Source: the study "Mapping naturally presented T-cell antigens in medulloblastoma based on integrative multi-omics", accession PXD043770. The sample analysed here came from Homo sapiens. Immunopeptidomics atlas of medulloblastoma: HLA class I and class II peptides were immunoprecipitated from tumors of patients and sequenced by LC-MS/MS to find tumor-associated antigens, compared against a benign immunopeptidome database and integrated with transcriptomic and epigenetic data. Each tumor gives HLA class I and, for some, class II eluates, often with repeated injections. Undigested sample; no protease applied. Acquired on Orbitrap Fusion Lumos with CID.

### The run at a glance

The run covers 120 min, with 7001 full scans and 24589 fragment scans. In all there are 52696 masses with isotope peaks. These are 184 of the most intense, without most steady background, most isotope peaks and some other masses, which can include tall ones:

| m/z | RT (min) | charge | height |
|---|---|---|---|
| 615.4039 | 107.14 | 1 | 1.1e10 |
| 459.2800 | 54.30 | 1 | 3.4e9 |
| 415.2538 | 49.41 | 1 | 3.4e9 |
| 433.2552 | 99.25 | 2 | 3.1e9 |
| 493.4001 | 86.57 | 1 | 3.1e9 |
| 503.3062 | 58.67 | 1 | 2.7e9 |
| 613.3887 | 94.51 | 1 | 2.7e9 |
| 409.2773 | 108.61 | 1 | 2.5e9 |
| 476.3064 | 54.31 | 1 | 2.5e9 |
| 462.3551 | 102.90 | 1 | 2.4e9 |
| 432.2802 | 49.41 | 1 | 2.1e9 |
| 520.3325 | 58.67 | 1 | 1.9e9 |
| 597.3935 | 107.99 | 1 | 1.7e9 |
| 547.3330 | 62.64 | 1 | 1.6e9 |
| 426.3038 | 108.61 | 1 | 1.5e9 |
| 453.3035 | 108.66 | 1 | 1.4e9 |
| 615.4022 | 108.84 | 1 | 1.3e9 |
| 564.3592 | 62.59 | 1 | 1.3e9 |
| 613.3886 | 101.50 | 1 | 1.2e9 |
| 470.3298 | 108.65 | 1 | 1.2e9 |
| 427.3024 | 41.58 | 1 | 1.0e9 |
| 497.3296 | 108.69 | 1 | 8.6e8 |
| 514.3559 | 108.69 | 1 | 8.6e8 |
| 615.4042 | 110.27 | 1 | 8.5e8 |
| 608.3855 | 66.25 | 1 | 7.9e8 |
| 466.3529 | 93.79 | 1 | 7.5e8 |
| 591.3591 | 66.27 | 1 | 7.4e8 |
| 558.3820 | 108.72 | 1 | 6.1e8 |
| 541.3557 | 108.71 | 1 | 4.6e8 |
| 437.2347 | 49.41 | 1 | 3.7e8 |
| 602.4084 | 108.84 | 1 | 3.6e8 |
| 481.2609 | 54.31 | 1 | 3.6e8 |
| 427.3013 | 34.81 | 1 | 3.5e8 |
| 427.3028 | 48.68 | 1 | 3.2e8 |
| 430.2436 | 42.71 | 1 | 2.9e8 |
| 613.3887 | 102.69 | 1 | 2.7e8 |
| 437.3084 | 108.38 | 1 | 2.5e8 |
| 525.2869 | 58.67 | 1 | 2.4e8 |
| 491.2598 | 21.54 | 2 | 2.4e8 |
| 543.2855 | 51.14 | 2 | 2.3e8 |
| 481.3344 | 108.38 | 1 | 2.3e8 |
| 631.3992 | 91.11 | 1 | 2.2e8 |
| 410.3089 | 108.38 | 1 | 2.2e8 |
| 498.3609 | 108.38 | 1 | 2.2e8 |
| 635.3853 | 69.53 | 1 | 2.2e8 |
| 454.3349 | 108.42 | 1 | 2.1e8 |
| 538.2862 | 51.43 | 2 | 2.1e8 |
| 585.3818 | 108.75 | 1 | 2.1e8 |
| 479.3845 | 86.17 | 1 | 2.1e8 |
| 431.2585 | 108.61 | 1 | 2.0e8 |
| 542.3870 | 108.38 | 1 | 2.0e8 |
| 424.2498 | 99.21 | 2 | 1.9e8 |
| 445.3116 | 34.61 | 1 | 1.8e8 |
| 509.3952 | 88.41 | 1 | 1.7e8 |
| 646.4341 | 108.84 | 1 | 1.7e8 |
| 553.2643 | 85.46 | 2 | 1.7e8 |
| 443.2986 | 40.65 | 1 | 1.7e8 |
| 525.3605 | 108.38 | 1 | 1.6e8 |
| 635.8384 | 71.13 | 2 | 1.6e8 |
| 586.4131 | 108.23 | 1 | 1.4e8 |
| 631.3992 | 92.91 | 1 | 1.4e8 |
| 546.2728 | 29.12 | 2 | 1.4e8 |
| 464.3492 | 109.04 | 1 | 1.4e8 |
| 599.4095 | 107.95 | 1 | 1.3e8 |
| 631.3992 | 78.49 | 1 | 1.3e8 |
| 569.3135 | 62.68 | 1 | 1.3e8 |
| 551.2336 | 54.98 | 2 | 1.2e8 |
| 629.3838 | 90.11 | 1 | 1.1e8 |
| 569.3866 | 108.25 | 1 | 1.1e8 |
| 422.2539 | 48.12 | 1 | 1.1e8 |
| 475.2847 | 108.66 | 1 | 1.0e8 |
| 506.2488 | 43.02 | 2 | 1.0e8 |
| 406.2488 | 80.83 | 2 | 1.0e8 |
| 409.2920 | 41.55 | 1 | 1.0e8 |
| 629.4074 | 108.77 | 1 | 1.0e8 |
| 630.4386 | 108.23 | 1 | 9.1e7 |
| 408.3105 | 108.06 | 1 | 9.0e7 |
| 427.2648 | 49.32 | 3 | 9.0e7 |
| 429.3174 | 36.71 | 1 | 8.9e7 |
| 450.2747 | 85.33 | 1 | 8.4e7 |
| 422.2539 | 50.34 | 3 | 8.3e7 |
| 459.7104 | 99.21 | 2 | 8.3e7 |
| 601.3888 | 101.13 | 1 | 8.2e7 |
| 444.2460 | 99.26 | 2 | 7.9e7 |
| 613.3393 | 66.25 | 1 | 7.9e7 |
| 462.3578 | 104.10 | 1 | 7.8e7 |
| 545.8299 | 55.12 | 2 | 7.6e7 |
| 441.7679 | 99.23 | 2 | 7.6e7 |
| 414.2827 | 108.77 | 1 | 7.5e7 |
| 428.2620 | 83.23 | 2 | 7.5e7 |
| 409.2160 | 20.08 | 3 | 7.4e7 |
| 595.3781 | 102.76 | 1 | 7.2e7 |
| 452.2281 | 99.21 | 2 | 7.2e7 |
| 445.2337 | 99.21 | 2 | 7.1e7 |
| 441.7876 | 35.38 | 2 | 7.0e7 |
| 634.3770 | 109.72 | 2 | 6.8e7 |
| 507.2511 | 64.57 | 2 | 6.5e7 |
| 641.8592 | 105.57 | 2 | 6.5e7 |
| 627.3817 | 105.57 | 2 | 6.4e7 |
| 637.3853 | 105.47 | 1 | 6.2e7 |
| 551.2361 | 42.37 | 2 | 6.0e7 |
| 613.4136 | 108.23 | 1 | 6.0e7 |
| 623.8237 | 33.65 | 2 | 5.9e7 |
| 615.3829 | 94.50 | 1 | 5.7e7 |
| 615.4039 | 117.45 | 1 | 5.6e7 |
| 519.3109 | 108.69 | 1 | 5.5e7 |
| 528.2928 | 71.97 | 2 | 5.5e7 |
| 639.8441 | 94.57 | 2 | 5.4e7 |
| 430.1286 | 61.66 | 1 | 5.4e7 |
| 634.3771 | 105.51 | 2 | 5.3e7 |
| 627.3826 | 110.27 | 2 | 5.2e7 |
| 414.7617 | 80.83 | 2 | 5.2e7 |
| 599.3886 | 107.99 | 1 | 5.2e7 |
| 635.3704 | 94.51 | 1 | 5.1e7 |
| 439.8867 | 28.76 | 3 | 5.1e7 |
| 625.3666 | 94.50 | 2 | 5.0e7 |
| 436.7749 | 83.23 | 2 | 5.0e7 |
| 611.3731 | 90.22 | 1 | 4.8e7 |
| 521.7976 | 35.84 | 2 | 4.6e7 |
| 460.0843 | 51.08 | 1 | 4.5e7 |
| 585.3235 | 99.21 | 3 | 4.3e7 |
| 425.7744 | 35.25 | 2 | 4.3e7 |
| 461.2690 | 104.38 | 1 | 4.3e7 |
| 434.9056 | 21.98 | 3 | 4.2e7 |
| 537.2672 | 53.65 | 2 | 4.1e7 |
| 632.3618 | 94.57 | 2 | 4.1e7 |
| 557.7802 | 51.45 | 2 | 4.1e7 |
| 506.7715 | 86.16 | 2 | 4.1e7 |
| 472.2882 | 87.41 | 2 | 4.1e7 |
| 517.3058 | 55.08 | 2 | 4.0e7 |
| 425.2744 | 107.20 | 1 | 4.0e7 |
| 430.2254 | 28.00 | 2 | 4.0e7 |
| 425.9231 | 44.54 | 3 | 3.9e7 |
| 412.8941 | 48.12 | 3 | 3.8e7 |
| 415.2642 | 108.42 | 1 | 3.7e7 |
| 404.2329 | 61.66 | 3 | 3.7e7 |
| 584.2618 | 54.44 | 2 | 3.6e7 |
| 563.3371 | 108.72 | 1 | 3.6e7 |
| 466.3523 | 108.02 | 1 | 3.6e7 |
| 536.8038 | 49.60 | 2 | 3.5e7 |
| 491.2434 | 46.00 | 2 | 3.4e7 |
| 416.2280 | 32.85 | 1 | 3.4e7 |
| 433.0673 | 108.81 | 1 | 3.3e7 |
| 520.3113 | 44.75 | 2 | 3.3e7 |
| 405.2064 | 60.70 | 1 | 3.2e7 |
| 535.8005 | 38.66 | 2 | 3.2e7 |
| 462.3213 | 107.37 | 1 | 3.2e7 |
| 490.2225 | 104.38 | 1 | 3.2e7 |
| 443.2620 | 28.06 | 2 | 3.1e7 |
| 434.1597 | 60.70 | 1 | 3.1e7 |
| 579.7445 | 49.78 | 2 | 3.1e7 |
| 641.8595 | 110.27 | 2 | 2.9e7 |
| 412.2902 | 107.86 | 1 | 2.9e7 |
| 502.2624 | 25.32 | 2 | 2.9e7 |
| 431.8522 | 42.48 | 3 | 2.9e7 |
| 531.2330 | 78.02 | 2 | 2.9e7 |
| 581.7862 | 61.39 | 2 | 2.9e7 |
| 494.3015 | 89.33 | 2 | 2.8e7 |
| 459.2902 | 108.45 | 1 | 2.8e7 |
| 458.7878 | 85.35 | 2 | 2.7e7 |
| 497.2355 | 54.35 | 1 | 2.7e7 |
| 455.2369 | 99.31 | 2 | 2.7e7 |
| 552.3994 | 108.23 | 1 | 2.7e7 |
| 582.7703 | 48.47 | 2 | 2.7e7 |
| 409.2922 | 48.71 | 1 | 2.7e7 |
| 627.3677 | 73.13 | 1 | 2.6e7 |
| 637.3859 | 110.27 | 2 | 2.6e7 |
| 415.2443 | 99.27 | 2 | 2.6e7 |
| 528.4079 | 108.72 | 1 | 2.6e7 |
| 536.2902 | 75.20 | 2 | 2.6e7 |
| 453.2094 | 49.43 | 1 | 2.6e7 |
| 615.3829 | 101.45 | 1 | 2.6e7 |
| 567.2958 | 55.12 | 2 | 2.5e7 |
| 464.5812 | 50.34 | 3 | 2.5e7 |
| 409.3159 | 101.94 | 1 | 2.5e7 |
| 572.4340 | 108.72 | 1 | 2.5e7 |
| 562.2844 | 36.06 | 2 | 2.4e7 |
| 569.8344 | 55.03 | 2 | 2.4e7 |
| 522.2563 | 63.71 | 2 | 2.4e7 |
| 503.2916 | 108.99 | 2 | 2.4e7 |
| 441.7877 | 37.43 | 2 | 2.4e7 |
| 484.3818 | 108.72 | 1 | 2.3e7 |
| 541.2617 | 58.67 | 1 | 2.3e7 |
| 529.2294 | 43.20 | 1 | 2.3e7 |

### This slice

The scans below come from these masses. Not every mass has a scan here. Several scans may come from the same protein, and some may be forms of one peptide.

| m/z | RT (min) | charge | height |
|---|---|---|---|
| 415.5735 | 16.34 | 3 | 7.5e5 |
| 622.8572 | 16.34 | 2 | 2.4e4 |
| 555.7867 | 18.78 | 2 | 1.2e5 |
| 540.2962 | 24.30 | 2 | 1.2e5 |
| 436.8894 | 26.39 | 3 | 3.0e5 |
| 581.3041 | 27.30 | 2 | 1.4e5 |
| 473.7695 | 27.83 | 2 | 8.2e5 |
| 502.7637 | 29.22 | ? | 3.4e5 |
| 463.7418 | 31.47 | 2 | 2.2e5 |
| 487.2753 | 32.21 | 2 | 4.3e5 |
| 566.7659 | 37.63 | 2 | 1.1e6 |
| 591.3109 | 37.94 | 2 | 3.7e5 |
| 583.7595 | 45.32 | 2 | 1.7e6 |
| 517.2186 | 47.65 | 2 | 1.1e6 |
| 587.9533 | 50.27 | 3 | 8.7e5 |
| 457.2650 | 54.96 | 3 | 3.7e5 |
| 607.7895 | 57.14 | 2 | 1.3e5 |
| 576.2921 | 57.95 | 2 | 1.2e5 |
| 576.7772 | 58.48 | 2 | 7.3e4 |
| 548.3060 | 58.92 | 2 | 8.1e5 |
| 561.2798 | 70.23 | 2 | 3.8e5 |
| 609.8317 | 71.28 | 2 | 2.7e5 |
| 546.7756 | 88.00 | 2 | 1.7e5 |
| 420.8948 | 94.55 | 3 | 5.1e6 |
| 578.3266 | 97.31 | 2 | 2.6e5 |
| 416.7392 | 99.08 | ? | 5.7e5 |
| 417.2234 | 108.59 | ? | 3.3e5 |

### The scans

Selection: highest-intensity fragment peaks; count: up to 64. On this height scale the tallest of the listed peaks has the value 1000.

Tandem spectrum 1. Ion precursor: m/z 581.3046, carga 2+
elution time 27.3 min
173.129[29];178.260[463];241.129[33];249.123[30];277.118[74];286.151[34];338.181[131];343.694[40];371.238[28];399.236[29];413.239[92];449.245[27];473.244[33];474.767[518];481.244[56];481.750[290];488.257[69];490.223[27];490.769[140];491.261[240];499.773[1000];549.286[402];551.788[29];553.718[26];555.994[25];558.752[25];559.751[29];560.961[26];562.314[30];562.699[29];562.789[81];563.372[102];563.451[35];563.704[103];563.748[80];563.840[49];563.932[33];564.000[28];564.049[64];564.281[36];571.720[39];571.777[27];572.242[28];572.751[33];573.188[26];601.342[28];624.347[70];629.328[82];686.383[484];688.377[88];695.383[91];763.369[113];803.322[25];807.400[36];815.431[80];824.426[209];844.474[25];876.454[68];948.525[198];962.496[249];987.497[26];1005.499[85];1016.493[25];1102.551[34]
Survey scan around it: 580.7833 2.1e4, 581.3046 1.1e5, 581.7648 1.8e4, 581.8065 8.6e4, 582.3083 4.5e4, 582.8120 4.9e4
Annotation:
y2 +RY 338.181
y6 763.369
y7 +I 876.454
y8 +E 1005.499
b2 +RE 286.151
b3 +I 399.236
b5 +PQ 624.347
b6 +A 695.383
b7 +E 824.426
b8++ +R 490.769
y8-H2O 987.497
b7-NH3 807.400
a3 371.238
Ranking:
#1 REIPQAERY [0.99]
From: Catenin delta-1 (CTNND1, O60716)

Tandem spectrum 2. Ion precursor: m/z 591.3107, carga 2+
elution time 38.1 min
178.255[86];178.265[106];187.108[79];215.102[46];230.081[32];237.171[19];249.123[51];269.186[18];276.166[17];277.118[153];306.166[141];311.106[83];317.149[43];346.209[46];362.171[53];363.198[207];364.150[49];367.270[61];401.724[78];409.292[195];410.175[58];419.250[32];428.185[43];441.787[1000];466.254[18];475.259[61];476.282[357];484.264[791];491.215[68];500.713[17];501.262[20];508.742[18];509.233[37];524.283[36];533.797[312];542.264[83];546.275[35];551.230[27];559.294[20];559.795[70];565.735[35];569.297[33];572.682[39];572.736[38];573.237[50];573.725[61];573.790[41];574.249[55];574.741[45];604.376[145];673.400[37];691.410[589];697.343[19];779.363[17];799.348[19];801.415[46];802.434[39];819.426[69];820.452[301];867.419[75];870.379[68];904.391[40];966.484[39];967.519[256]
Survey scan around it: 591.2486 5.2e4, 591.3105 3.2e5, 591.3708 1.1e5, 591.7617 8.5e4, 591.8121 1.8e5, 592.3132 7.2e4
Annotation:
y2 +TR 276.166
y3 +S 363.198
y4 +L 476.282
y5 +K 604.376
y6 +S 691.410
y6++ 346.209
y7 +E 820.452
y8 +F 967.519
y8++ 484.264
y9++ +V 533.797
b2 +DV 215.102
b3 +F 362.171
b4 +E 491.215
b7 +SKL 819.426
y6-H2O 673.400
y7-H2O 802.434
y7-H2O++ 401.724
y8-H2O++ 475.259
b7-H2O 801.415
a2 187.108
internal FE-CO 249.123
internal FE 277.118
internal FES 364.150
Ranking:
#1 DVFESKLSTR [0.99]
From: GTPase IMAP family member 6 (GIMAP6, Q6P9H5)

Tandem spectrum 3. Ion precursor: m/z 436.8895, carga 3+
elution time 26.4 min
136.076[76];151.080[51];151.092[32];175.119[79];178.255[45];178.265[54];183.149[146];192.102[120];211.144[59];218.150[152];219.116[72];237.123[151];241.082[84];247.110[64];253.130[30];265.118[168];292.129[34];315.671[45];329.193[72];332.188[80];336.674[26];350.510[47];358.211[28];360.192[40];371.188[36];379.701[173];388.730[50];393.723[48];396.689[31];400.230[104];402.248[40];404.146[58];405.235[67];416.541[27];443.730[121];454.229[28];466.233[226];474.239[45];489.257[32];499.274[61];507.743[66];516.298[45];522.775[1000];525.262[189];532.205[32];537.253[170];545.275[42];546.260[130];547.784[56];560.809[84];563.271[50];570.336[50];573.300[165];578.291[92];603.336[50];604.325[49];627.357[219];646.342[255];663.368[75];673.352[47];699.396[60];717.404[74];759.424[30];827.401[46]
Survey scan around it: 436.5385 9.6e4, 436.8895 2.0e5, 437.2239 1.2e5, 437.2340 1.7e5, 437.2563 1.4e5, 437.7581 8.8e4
Annotation:
y2 +AK 218.150
y9++ 466.233
y10++ +I 522.775
y11++ +T 573.300
b2 +YT 265.118
b10++ 546.260
b2-H2O 247.110
b3-H2O 360.192
b10-H2O++ 537.253
a2 237.123
imm. Y 136.076
Ranking:
#1 YTIGRDAQADAK [0.90]
From: BTB/POZ domain-containing protein KCTD12 (KCTD12, Q96CX2)

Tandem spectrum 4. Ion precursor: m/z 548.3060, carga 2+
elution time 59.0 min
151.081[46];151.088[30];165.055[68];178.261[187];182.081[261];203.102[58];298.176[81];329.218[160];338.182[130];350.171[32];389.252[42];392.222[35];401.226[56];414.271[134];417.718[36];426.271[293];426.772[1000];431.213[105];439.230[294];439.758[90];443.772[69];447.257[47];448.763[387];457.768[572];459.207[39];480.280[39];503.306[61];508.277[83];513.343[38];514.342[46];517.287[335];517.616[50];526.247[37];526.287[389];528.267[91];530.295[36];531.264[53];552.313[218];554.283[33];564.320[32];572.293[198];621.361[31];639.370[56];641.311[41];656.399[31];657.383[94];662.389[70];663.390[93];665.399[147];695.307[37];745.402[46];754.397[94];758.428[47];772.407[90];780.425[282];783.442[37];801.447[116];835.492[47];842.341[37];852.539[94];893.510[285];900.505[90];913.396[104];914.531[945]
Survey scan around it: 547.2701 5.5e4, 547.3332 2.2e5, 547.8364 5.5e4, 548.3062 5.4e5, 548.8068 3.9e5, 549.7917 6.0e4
Annotation:
y1 +Y 182.081
y2 +R 338.182
y3 +T 439.230
y4 +I 552.313
y5 +I 665.399
y6 +D 780.425
y7 +L 893.510
y7++ 447.257
b2 +TT 203.102
b4 +LD 431.213
b6 +II 657.383
b7 +T 758.428
b8 +R 914.531
b8++ 457.768
b3-H2O 298.176
b5-H2O 526.287
b6-H2O 639.370
b8-H2O++ 448.763
Ranking:
#1 TTLDIITRY [0.99]
From: Lon protease homolog 2, peroxisomal (LONP2, Q86WA8)

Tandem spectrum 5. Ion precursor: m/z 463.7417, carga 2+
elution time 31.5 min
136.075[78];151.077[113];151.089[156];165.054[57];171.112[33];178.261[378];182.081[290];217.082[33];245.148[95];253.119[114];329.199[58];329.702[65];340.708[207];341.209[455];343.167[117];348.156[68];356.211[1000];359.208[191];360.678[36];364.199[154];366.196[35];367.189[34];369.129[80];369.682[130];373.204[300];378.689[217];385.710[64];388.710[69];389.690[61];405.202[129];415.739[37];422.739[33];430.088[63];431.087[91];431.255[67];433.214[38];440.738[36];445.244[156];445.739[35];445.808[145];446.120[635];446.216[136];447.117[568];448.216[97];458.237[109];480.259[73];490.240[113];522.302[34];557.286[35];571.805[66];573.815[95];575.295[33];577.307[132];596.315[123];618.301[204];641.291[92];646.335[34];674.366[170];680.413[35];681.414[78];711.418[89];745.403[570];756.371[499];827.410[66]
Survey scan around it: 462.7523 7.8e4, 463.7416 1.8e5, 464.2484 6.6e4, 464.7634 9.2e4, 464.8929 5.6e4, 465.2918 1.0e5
Annotation:
y1 +Y 182.081
y2 +A 253.119
y4 +RL 522.302
y6 +SM[Oxidation] 756.371
y6++ 378.689
y7 +A 827.410
b2 +VA 171.112
b6 674.366
b7 +A 745.403
b7++ 373.204
y6-H2O++ 369.682
y7-H2O++ 405.202
b7-H2O++ 364.199
imm. Y 136.075
Ranking:
#1 VASM[Oxidation]RLAY [0.99]
From: ADP-ribosylation factor GTPase-activating protein 2 (ARFGAP2, Q8N6H7)

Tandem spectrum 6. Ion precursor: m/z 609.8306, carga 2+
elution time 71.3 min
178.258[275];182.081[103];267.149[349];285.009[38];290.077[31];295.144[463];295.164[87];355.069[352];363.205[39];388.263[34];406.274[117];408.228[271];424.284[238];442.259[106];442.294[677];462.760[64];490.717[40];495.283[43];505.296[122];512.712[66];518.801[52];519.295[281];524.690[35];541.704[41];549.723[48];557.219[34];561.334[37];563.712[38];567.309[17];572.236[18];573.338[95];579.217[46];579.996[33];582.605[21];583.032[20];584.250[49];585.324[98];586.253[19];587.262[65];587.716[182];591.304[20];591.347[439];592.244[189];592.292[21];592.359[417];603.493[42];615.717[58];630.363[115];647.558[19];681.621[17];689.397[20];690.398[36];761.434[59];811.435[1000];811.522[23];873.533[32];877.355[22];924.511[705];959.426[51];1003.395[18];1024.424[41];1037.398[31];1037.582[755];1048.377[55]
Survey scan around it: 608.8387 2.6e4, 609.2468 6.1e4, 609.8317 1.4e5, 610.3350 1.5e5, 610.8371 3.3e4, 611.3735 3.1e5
Annotation:
y1 +Y 182.081
y2 +I 295.164
y7 811.435
b2 +FF 295.144
b3 +L 408.228
b6 +PKG 690.398
b7 +A 761.434
b9 +YI 1037.582
b9++ 519.295
a2 267.149
internal PKGAYI 630.363
Ranking:
#1 FFLPKGAYIY [0.99]
From: Threonine--tRNA ligase 1, cytoplasmic (TARS1, P26639)

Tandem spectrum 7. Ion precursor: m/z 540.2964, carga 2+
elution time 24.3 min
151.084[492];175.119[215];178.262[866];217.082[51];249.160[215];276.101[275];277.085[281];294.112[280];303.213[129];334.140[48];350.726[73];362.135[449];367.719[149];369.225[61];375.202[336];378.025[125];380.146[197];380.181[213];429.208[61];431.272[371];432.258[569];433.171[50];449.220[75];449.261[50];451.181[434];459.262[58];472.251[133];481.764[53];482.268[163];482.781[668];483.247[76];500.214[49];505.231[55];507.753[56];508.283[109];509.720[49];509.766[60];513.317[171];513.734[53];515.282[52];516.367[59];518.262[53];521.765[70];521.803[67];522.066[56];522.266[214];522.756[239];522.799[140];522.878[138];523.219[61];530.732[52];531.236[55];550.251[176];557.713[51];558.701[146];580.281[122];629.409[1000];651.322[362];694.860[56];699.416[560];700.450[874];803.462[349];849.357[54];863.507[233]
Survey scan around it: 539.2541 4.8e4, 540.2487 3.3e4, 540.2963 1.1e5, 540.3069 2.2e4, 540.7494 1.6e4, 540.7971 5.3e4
Annotation:
y1 +R 175.119
y2 +K 303.213
y3 +Q 431.272
y5 +VV 629.409
y6 +A 700.450
y6++ 350.726
y7 +Y 863.507
y7++ 432.258
y8++ +T 482.781
b2 +DT 217.082
b3 +Y 380.146
b4 +A 451.181
b5 +V 550.251
y4-NH3 513.317
b3-H2O 362.135
b4-H2O 433.171
Ranking:
#1 DTYAVVQKR [0.99]
From: Tyrosine-protein phosphatase non-receptor type 18 (PTPN18, Q99952)

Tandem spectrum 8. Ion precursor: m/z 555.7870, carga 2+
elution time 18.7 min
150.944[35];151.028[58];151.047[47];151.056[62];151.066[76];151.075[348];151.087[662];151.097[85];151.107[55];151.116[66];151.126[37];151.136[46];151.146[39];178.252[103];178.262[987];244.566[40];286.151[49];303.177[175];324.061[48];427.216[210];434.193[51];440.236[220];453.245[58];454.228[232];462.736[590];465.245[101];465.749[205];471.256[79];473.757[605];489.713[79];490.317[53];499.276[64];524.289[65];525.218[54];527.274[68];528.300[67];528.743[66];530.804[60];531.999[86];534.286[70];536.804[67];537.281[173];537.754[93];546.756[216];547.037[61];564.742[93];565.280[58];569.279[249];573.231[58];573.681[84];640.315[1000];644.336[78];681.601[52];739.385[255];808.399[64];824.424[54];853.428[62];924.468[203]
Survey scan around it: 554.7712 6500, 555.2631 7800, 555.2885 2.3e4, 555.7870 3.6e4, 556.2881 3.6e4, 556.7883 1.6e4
Annotation:
y2 +QR 303.177
y3 +H 440.236
y4 +E 569.279
y5 +A 640.315
y6 +V 739.385
y7 +N 853.428
y7++ 427.216
y8 +A 924.468
y8++ 462.736
b5 471.256
b8 +AEH 808.399
y2-NH3 286.151
b5-H2O 453.245
b5-NH3 454.228
Ranking:
#1 SVANVAEHQR [0.99]
From: Epidermal growth factor receptor kinase substrate 8 (EPS8, Q12929)

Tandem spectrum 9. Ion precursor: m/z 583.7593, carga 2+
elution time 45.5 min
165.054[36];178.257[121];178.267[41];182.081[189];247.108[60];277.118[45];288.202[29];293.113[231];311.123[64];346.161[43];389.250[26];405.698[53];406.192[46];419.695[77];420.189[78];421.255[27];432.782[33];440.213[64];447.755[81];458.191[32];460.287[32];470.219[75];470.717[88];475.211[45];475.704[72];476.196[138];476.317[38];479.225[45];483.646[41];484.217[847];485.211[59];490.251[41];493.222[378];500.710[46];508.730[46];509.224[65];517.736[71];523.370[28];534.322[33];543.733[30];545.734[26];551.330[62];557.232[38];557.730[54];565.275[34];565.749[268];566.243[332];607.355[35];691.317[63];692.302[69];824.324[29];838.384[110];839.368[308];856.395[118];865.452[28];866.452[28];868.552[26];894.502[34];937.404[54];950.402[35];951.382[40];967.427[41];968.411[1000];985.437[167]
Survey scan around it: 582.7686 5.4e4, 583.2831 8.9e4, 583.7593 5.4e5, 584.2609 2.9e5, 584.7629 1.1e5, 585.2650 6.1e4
Annotation:
y1 +Y 182.081
y2 +E 311.123
y3 +F 458.191
y6 +DHN 824.324
y7 +L 937.404
b7 856.395
b8 +E 985.437
b8++ 493.222
y2-H2O 293.113
b4-H2O 440.213
b6-H2O 691.317
b6-NH3 692.302
b6-H2O++ 346.161
b7-H2O 838.384
b7-NH3 839.368
b7-H2O++ 419.695
b7-NH3++ 420.189
b8-H2O 967.427
b8-NH3 968.411
b8-H2O++ 484.217
internal FE 277.118
Ranking:
#1 QTLDHNFEY [0.99]
From: Zinc finger protein 33B (ZNF33B, Q06732)

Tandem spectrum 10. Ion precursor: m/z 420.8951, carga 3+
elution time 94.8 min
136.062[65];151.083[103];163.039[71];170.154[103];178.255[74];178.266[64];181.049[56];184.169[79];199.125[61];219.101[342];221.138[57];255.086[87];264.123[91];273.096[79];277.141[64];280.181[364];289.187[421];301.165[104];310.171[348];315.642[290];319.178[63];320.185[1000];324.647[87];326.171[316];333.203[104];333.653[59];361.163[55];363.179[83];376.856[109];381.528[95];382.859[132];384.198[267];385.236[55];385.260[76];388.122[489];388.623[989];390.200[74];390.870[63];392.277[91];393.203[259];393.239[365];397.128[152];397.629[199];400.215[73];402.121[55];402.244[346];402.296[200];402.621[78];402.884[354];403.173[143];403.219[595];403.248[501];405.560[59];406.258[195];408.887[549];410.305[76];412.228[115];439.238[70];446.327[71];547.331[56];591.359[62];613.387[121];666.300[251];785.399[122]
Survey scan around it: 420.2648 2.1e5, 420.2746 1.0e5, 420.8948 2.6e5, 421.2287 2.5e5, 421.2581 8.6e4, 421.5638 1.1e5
Annotation: nothing assigned
Ranking: none found

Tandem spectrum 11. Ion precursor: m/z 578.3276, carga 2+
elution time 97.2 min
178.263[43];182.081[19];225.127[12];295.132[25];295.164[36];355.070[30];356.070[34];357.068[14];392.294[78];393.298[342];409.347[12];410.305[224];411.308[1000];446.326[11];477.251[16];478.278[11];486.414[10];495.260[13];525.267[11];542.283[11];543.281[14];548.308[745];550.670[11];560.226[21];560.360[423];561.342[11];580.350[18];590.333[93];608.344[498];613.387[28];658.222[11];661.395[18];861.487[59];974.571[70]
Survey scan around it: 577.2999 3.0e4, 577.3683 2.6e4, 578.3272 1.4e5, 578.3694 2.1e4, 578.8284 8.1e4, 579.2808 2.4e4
Annotation:
y1 +Y 182.081
y2 +L 295.164
y5 +PGV 548.308
y6 +I 661.395
b4 495.260
b5 +I 608.344
b8 +PGV 861.487
b9 +L 974.571
b4-H2O 477.251
b5-H2O 590.333
a5 580.350
Ranking:
#1 VFTFIPGVLY [0.90]
From: Probable phospholipid-transporting ATPase IIB (ATP9B, O43861)

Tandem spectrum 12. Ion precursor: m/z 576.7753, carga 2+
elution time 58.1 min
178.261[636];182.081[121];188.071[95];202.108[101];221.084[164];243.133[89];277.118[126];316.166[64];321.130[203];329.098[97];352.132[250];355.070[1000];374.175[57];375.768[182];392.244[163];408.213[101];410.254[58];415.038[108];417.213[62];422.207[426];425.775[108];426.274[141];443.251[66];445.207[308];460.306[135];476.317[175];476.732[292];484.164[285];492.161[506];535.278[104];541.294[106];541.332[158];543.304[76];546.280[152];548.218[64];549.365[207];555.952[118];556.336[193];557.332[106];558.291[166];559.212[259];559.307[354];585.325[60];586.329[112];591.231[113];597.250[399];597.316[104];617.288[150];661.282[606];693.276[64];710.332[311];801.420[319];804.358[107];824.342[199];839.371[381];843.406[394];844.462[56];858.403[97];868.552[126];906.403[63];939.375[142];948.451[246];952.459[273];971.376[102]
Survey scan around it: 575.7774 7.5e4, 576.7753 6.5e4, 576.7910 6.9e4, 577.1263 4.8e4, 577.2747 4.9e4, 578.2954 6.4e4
Annotation:
y2 +M[Oxidation]W 352.132
b5 617.288
b7 +AI 801.420
b8 +M[Oxidation] 948.451
Ranking:
#1 MEKVEAIM[Oxidation]W [0.90]
From: GTPase IMAP family member 6 (GIMAP6, Q6P9H5)

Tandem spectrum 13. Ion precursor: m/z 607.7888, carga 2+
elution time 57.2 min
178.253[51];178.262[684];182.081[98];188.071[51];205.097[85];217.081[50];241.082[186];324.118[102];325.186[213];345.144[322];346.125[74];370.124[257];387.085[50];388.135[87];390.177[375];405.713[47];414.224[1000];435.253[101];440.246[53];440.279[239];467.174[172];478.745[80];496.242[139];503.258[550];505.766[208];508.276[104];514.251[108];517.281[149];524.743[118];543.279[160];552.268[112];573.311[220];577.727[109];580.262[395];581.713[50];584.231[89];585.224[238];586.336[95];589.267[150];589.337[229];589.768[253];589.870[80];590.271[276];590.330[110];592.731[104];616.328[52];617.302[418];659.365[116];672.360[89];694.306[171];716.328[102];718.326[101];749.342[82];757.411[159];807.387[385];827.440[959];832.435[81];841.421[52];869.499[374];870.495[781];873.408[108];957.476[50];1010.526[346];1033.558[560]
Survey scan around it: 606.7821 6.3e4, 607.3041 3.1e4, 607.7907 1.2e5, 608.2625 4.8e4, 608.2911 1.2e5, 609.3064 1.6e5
Annotation:
y3 +HSF 390.177
y4 +I 503.258
y5 +N 617.302
y7 +PL 827.440
y7++ 414.224
y8++ +E 478.745
b3 +EEE 388.135
y7-NH3++ 405.713
b2-H2O 241.082
b3-H2O 370.124
b4-H2O 467.174
b5-H2O 580.262
b6-H2O 694.306
b7-H2O 807.387
internal PLN 325.186
Ranking:
#1 EEEPLNIHSF [0.99]
From: Coiled-coil domain-containing protein 66 (CCDC66, A2RUB6)
Probable co-eluting peptide: KEVGETLLYY, 2+, precursor 607.82. Ions: y1 182.081, y2 345.144, b5 543.279, y5 672.360, b7 757.411, b8 870.495, b9 1033.558

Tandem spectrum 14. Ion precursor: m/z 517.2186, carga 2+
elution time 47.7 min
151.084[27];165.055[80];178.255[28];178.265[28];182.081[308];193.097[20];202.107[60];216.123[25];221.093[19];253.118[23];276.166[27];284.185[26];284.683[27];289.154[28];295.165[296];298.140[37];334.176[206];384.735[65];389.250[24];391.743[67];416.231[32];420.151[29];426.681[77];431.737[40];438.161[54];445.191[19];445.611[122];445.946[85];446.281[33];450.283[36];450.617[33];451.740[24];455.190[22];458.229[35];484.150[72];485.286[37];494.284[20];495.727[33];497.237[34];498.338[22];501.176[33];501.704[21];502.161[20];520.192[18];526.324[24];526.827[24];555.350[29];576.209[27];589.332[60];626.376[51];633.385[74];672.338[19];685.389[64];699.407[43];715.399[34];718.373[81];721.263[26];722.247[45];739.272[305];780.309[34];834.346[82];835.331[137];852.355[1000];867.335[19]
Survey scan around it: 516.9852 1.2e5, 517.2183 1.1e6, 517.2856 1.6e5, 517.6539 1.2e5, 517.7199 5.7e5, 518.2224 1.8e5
Annotation:
y1 +Y 182.081
y2 +L 295.165
y3 +Y 458.229
b6 576.209
b7 +Y 739.272
b8 +L 852.355
y4-H2O 497.237
b5-CH4SO 455.190
b5-H2O 501.176
b5-NH3 502.161
b7-H2O 721.263
b7-NH3 722.247
b8-H2O 834.346
b8-NH3 835.331
internal GY-CO 193.097
internal GY 221.093
internal GYL 334.176
Ranking:
#1 AM[Oxidation]NGEGYLY [0.90]
From: Fibroblast growth factor 14 (FGF14, Q92915) (or a close relative)

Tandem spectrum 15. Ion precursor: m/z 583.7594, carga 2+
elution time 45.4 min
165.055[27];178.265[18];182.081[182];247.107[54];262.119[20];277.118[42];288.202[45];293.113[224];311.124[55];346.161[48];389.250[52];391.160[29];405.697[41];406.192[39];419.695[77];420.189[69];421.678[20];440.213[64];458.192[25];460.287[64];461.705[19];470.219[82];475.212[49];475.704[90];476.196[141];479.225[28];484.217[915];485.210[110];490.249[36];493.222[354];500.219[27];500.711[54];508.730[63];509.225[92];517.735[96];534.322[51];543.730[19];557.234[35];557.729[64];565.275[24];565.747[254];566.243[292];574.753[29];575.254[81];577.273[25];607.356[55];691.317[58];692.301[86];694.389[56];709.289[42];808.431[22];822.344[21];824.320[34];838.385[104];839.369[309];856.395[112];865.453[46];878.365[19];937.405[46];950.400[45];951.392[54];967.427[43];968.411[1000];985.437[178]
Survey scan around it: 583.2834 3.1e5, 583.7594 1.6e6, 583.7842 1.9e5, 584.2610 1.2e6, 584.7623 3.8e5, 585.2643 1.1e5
Same precursor as scan 9 and at about the same time. The peaks in common include that scan's b7, b8, b8++, y1, y2, y3, y6 and y7.
Annotation:
y1 +Y 182.081
y2 +E 311.124
y3 +F 458.192
y5 +HN 709.289
y6 +D 824.320
y7 +L 937.405
b7 856.395
b8 +E 985.437
b8++ 493.222
y2-H2O 293.113
b4-H2O 440.213
b5-H2O 577.273
b6-H2O 691.317
b6-NH3 692.301
b6-H2O++ 346.161
b7-H2O 838.385
b7-NH3 839.369
b7-H2O++ 419.695
b7-NH3++ 420.189
b8-H2O 967.427
b8-NH3 968.411
b8-H2O++ 484.217
precursor-H2O++ 574.753
internal NF 262.119
internal FE 277.118
internal NFE 391.160
Ranking:
#1 QTLDHNFEY [0.99]
From: Zinc finger protein 33B (ZNF33B, Q06732)

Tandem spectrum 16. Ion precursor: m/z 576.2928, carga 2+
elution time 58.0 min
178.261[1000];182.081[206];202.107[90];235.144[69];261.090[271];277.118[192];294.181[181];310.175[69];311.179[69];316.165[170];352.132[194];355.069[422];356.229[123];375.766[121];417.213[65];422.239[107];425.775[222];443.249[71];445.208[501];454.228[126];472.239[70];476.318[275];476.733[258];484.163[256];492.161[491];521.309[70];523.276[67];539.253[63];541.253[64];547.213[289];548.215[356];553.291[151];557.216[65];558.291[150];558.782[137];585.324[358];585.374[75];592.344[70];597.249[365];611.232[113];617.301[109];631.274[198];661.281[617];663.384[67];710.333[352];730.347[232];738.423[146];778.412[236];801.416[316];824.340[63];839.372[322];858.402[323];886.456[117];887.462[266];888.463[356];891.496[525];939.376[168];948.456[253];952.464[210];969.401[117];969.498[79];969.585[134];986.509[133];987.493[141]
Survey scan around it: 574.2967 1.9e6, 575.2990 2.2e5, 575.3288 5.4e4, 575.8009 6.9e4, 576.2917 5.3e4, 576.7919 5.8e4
Annotation:
y2 +KF 294.181
y3 +Q 422.239
y4 +V 521.309
y5 +A 592.344
y6 +A 663.384
y7 +D 778.412
y8 +L 891.496
b2 +ME 261.090
b6 631.274
b7 +V 730.347
b8 +Q 858.402
b9 +K 986.509
Ranking:
#1 MELDAAVQKF [0.99]
From: Nesprin-1 (SYNE1, Q8NF91)

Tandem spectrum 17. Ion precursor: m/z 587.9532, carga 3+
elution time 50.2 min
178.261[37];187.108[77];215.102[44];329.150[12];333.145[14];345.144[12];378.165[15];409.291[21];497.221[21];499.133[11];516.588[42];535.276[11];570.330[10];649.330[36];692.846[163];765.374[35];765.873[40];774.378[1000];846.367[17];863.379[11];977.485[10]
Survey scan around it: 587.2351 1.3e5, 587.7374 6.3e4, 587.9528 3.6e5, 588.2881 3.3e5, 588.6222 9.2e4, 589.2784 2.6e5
Annotation:
y8++ 535.276
y10++ +DL 649.330
y11++ +S 692.846
y12++ +Y 774.378
y12+++ 516.588
b2 +DV 215.102
b3 +Y 378.165
y12-H2O++ 765.374
a2 187.108
y12-H2O++ 13C 765.873
Ranking:
#1 DVYSDLNTQRPYYK [0.90]
From: TYRO protein tyrosine kinase-binding protein (TYROBP, O43914)

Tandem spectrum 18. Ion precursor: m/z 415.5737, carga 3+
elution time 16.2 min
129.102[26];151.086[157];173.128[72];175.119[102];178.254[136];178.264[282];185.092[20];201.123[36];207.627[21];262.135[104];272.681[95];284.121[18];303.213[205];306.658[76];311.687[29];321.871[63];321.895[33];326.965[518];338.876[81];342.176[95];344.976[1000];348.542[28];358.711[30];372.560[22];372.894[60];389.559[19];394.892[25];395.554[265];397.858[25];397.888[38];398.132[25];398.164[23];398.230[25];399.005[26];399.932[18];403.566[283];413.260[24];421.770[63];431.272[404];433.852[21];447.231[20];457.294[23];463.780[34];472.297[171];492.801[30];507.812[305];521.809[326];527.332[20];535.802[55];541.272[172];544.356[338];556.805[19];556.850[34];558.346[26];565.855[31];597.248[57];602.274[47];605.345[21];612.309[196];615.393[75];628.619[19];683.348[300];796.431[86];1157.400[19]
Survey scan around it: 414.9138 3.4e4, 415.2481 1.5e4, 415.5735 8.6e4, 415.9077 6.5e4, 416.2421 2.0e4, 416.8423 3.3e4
Annotation:
y1 +R 175.119
y2 +K 303.213
y3 +Q 431.272
y4 +L 544.356
y4++ 272.681
y5 +A 615.393
y7++ +RA 421.770
y8++ +T 472.297
y9++ +A 507.812
y9+++ 338.876
y10+++ +T 372.560
b10++ 535.802
y3-NH3++ 207.627
y4-NH3 527.332
y7-NH3++ 413.260
y8-NH3++ 463.780
b3-H2O 284.121
b5-H2O 541.272
b6-H2O 612.309
b6-H2O++ 306.658
b7-H2O 683.348
b7-H2O++ 342.176
b8-H2O 796.431
Ranking:
#1 ETATRAALQKR [0.99]
From: Rho-related GTP-binding protein RhoB (RHOB, P62745)

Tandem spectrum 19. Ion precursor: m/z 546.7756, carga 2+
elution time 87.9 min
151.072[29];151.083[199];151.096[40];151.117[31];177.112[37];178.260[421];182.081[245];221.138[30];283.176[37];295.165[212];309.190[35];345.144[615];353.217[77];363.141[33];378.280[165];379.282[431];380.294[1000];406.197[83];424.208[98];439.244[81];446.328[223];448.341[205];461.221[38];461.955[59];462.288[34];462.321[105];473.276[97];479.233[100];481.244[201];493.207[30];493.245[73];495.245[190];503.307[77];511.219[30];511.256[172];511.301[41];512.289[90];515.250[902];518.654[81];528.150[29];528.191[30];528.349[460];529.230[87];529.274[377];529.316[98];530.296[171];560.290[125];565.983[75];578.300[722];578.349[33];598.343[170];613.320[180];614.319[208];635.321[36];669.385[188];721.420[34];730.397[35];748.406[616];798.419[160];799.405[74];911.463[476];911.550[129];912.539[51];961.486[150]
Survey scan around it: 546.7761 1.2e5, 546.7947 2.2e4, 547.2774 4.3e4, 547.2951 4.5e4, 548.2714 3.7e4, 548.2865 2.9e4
Annotation:
y1 +Y 182.081
y2 +Y 345.144
y4 +GL 515.250
y5 +V 614.319
b4 479.233
b5 +V 578.300
b6 +G 635.321
b7 +L 748.406
b8 +Y 911.463
b4-H2O 461.221
b5-H2O 560.290
b7-H2O 730.397
Ranking:
#1 IFSMVGLYY [0.99]
From: Dolichyl-diphosphooligosaccharide--protein glycosyltransferase subunit KCP2 (KRTCAP2, Q8N6L1)
Probable co-eluting peptide: EEIIIAEYL, 2+, precursor 546.79. Ions: y2 295.165, y3 424.208, y4 495.245, b5 598.343, b6 669.385, b7 798.419, b8 961.486

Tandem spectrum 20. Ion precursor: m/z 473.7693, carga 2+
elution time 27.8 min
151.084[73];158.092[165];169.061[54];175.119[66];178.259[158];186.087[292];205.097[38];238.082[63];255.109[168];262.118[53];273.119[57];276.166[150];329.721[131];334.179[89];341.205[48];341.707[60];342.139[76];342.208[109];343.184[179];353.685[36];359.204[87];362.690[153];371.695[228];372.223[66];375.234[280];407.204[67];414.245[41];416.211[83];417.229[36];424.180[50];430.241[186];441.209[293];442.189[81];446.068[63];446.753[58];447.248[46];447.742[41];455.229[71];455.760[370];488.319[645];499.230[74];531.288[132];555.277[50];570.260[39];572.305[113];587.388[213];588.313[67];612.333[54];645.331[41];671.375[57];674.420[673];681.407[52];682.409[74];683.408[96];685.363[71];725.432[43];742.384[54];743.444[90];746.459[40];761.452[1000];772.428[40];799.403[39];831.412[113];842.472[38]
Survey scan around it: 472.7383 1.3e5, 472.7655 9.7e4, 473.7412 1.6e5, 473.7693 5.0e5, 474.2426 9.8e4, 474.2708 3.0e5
Annotation:
y1 +R 175.119
y2 +T 276.166
y3 +V 375.234
y4 +I 488.319
y5 +V 587.388
y6 +S 674.420
y7 +S 761.452
b2 +NA 186.087
b3 +S 273.119
b6 +SVI 572.305
b7 +V 671.375
y7-H2O 743.444
y7-H2O++ 372.223
b2-NH3 169.061
b3-H2O 255.109
b4-H2O 342.139
b5-H2O 441.209
b5-NH3 442.189
b6-NH3 555.277
a2 158.092
Ranking:
#1 NASSVIVTR [0.99]
From: Nesprin-1 (SYNE1, Q8NF91)

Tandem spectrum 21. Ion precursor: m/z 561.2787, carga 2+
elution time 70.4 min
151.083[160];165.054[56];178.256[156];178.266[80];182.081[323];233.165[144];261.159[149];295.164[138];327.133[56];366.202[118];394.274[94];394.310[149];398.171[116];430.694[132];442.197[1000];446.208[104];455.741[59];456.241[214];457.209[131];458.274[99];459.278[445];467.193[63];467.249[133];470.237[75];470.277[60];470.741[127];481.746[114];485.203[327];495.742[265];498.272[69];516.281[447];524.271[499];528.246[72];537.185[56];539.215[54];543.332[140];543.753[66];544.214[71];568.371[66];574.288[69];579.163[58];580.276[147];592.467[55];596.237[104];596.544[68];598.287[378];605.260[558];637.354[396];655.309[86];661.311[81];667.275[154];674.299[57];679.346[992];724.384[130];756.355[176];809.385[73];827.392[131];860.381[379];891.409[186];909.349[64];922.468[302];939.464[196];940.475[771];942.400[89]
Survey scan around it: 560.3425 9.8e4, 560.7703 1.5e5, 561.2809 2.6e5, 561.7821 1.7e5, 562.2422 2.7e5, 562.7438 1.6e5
Annotation:
y1 +Y 182.081
y2 +L 295.164
y3 +A 366.202
y4 +T 467.249
y5 +G 524.271
y6 +L 637.354
y7 +S 724.384
b2 +YY 327.133
b3 +A 398.171
b4 +S 485.203
b5 +L 598.287
b6 +G 655.309
b7 +T 756.355
b8 +A 827.392
b9 +L 940.475
b4-H2O 467.193
b5-H2O 580.276
b8-H2O 809.385
b9-H2O 922.468
a4 457.209
Ranking:
#1 YYASLGTALY [0.99]
From: Protein mono-ADP-ribosyltransferase PARP14 (PARP14, Q460N5)
Probable co-eluting peptide: FIPSAYPYY, 2+, precursor 560.77. Ions: b2 261.159, y3 442.197, b5 516.281, y4 605.260, b6 679.346, y7 860.381, b8 939.464

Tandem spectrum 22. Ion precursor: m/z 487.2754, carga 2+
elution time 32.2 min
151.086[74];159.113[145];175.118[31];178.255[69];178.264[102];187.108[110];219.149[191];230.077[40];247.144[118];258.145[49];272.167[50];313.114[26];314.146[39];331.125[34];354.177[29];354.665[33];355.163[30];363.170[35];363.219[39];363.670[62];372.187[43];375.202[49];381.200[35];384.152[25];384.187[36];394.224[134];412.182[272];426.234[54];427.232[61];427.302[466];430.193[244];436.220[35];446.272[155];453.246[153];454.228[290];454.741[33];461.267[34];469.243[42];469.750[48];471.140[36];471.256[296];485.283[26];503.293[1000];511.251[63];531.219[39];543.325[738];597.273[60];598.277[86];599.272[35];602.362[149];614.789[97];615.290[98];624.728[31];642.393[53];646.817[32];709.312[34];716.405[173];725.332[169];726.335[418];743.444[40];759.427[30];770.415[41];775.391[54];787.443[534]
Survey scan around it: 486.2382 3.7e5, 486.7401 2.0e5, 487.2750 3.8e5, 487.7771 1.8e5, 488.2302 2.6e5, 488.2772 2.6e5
Annotation:
y1 +R 175.118
y4 +GTL 446.272
y5 +G 503.293
y6 +V 602.362
y7 +N 716.405
y8 +A 787.443
y8++ 394.224
b2 +SV 187.108
b3 +A 258.145
b4 +N 372.187
b5 +V 471.256
y5-H2O 485.283
y8-NH3 770.415
b4-H2O 354.177
b4-NH3 355.163
b5-H2O 453.246
b5-NH3 454.228
b6-NH3 511.251
a2 159.113
Ranking:
#1 SVANVGGTLR [0.99]
From: Acyl-coenzyme A thioesterase 1 (ACOT1, Q86TX2)
Probable co-eluting peptide: DNTVPLASR, 2+, precursor 486.76. Ions: b2 230.077, b3 331.125, b4 430.193, y5 543.325, y6 642.393, y7 743.444

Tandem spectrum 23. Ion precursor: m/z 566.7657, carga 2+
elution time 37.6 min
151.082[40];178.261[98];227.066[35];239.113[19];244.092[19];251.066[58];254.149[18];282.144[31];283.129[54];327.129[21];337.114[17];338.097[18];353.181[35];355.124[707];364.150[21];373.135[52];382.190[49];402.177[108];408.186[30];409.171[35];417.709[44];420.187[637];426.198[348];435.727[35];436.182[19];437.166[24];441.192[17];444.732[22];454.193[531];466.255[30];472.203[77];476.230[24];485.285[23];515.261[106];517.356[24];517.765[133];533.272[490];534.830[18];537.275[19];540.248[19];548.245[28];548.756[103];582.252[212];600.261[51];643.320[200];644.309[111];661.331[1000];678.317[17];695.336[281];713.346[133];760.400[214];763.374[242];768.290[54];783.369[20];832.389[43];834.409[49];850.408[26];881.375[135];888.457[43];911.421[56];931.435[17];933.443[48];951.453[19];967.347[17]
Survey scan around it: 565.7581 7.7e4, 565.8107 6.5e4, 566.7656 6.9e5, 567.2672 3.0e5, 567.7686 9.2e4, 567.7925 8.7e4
Annotation:
y2 +TY 283.129
y3 +H 420.187
y4 +I 533.272
y5 +Q 661.331
y6 +V 760.400
y7 +Q 888.457
y7++ 444.732
b3 +EDQ 373.135
b4 +V 472.203
b5 +Q 600.261
b6 +I 713.346
b7 +H 850.408
b8 +T 951.453
b8++ 476.230
y3-H2O 402.177
y4-H2O 515.261
y5-H2O 643.320
y5-NH3 644.309
y7-H2O++ 435.727
b2-H2O 227.066
b3-H2O 355.124
b4-H2O 454.193
b5-H2O 582.252
b6-H2O 695.336
b7-H2O 832.389
b8-H2O 933.443
internal HT 239.113
internal DQ 244.092
Ranking:
#1 EDQVQIHTY [0.99]
From: Peptidyl-prolyl cis-trans isomerase FKBP9 (FKBP9, O95302)

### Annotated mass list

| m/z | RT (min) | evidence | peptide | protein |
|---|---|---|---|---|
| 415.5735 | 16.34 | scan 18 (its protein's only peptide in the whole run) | ETATRAALQKR | RHOB (rests on one peptide) |
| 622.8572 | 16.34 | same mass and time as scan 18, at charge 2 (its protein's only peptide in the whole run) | ETATRAALQKR | RHOB (rests on one peptide) |
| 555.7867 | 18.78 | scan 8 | SVANVAEHQR | EPS8 |
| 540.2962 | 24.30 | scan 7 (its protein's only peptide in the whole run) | DTYAVVQKR | PTPN18 (rests on one peptide) |
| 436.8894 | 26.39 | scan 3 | YTIGRDAQADAK | KCTD12 |
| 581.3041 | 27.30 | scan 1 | REIPQAERY | CTNND1 |
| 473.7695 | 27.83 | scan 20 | NASSVIVTR | SYNE1 |
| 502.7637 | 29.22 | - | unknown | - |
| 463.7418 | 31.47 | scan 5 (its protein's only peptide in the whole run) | VASM[Oxidation]RLAY | ARFGAP2 (rests on one peptide) |
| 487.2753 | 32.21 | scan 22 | SVANVGGTLR | ACOT1 |
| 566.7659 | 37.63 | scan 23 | EDQVQIHTY | FKBP9 |
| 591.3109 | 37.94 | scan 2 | DVFESKLSTR | GIMAP6 |
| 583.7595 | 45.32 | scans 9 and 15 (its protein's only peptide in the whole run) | QTLDHNFEY | ZNF33B (rests on one peptide) |
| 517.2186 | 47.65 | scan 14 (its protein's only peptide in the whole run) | AM[Oxidation]NGEGYLY | FGF14 (or a close relative) (rests on one peptide) |
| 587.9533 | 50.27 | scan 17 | DVYSDLNTQRPYYK | TYROBP |
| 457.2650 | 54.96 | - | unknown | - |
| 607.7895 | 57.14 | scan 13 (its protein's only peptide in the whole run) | EEEPLNIHSF | CCDC66 (rests on one peptide) |
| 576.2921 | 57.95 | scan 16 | MELDAAVQKF | SYNE1 |
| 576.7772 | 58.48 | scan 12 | MEKVEAIM[Oxidation]W | GIMAP6 |
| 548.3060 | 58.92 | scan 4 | TTLDIITRY | LONP2 |
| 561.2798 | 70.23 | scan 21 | YYASLGTALY | PARP14 |
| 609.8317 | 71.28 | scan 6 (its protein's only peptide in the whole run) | FFLPKGAYIY | TARS1 (rests on one peptide) |
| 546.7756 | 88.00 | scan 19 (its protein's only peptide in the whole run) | IFSMVGLYY | KRTCAP2 (rests on one peptide) |
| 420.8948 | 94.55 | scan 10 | unknown | - |
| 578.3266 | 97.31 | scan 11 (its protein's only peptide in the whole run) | VFTFIPGVLY | ATP9B (rests on one peptide) |
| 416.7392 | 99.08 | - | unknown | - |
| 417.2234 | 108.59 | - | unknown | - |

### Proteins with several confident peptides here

- Scans 2 and 12: 2 peptides of GTPase IMAP family member 6 (GIMAP6, Q6P9H5). These scans cover residues 64-73 and 216-224 of its 292 residues.
- Scans 16 and 20: 2 peptides of Nesprin-1 (SYNE1, Q8NF91). These scans cover residues 2104-2112 and 5477-5486 of its 8797 residues.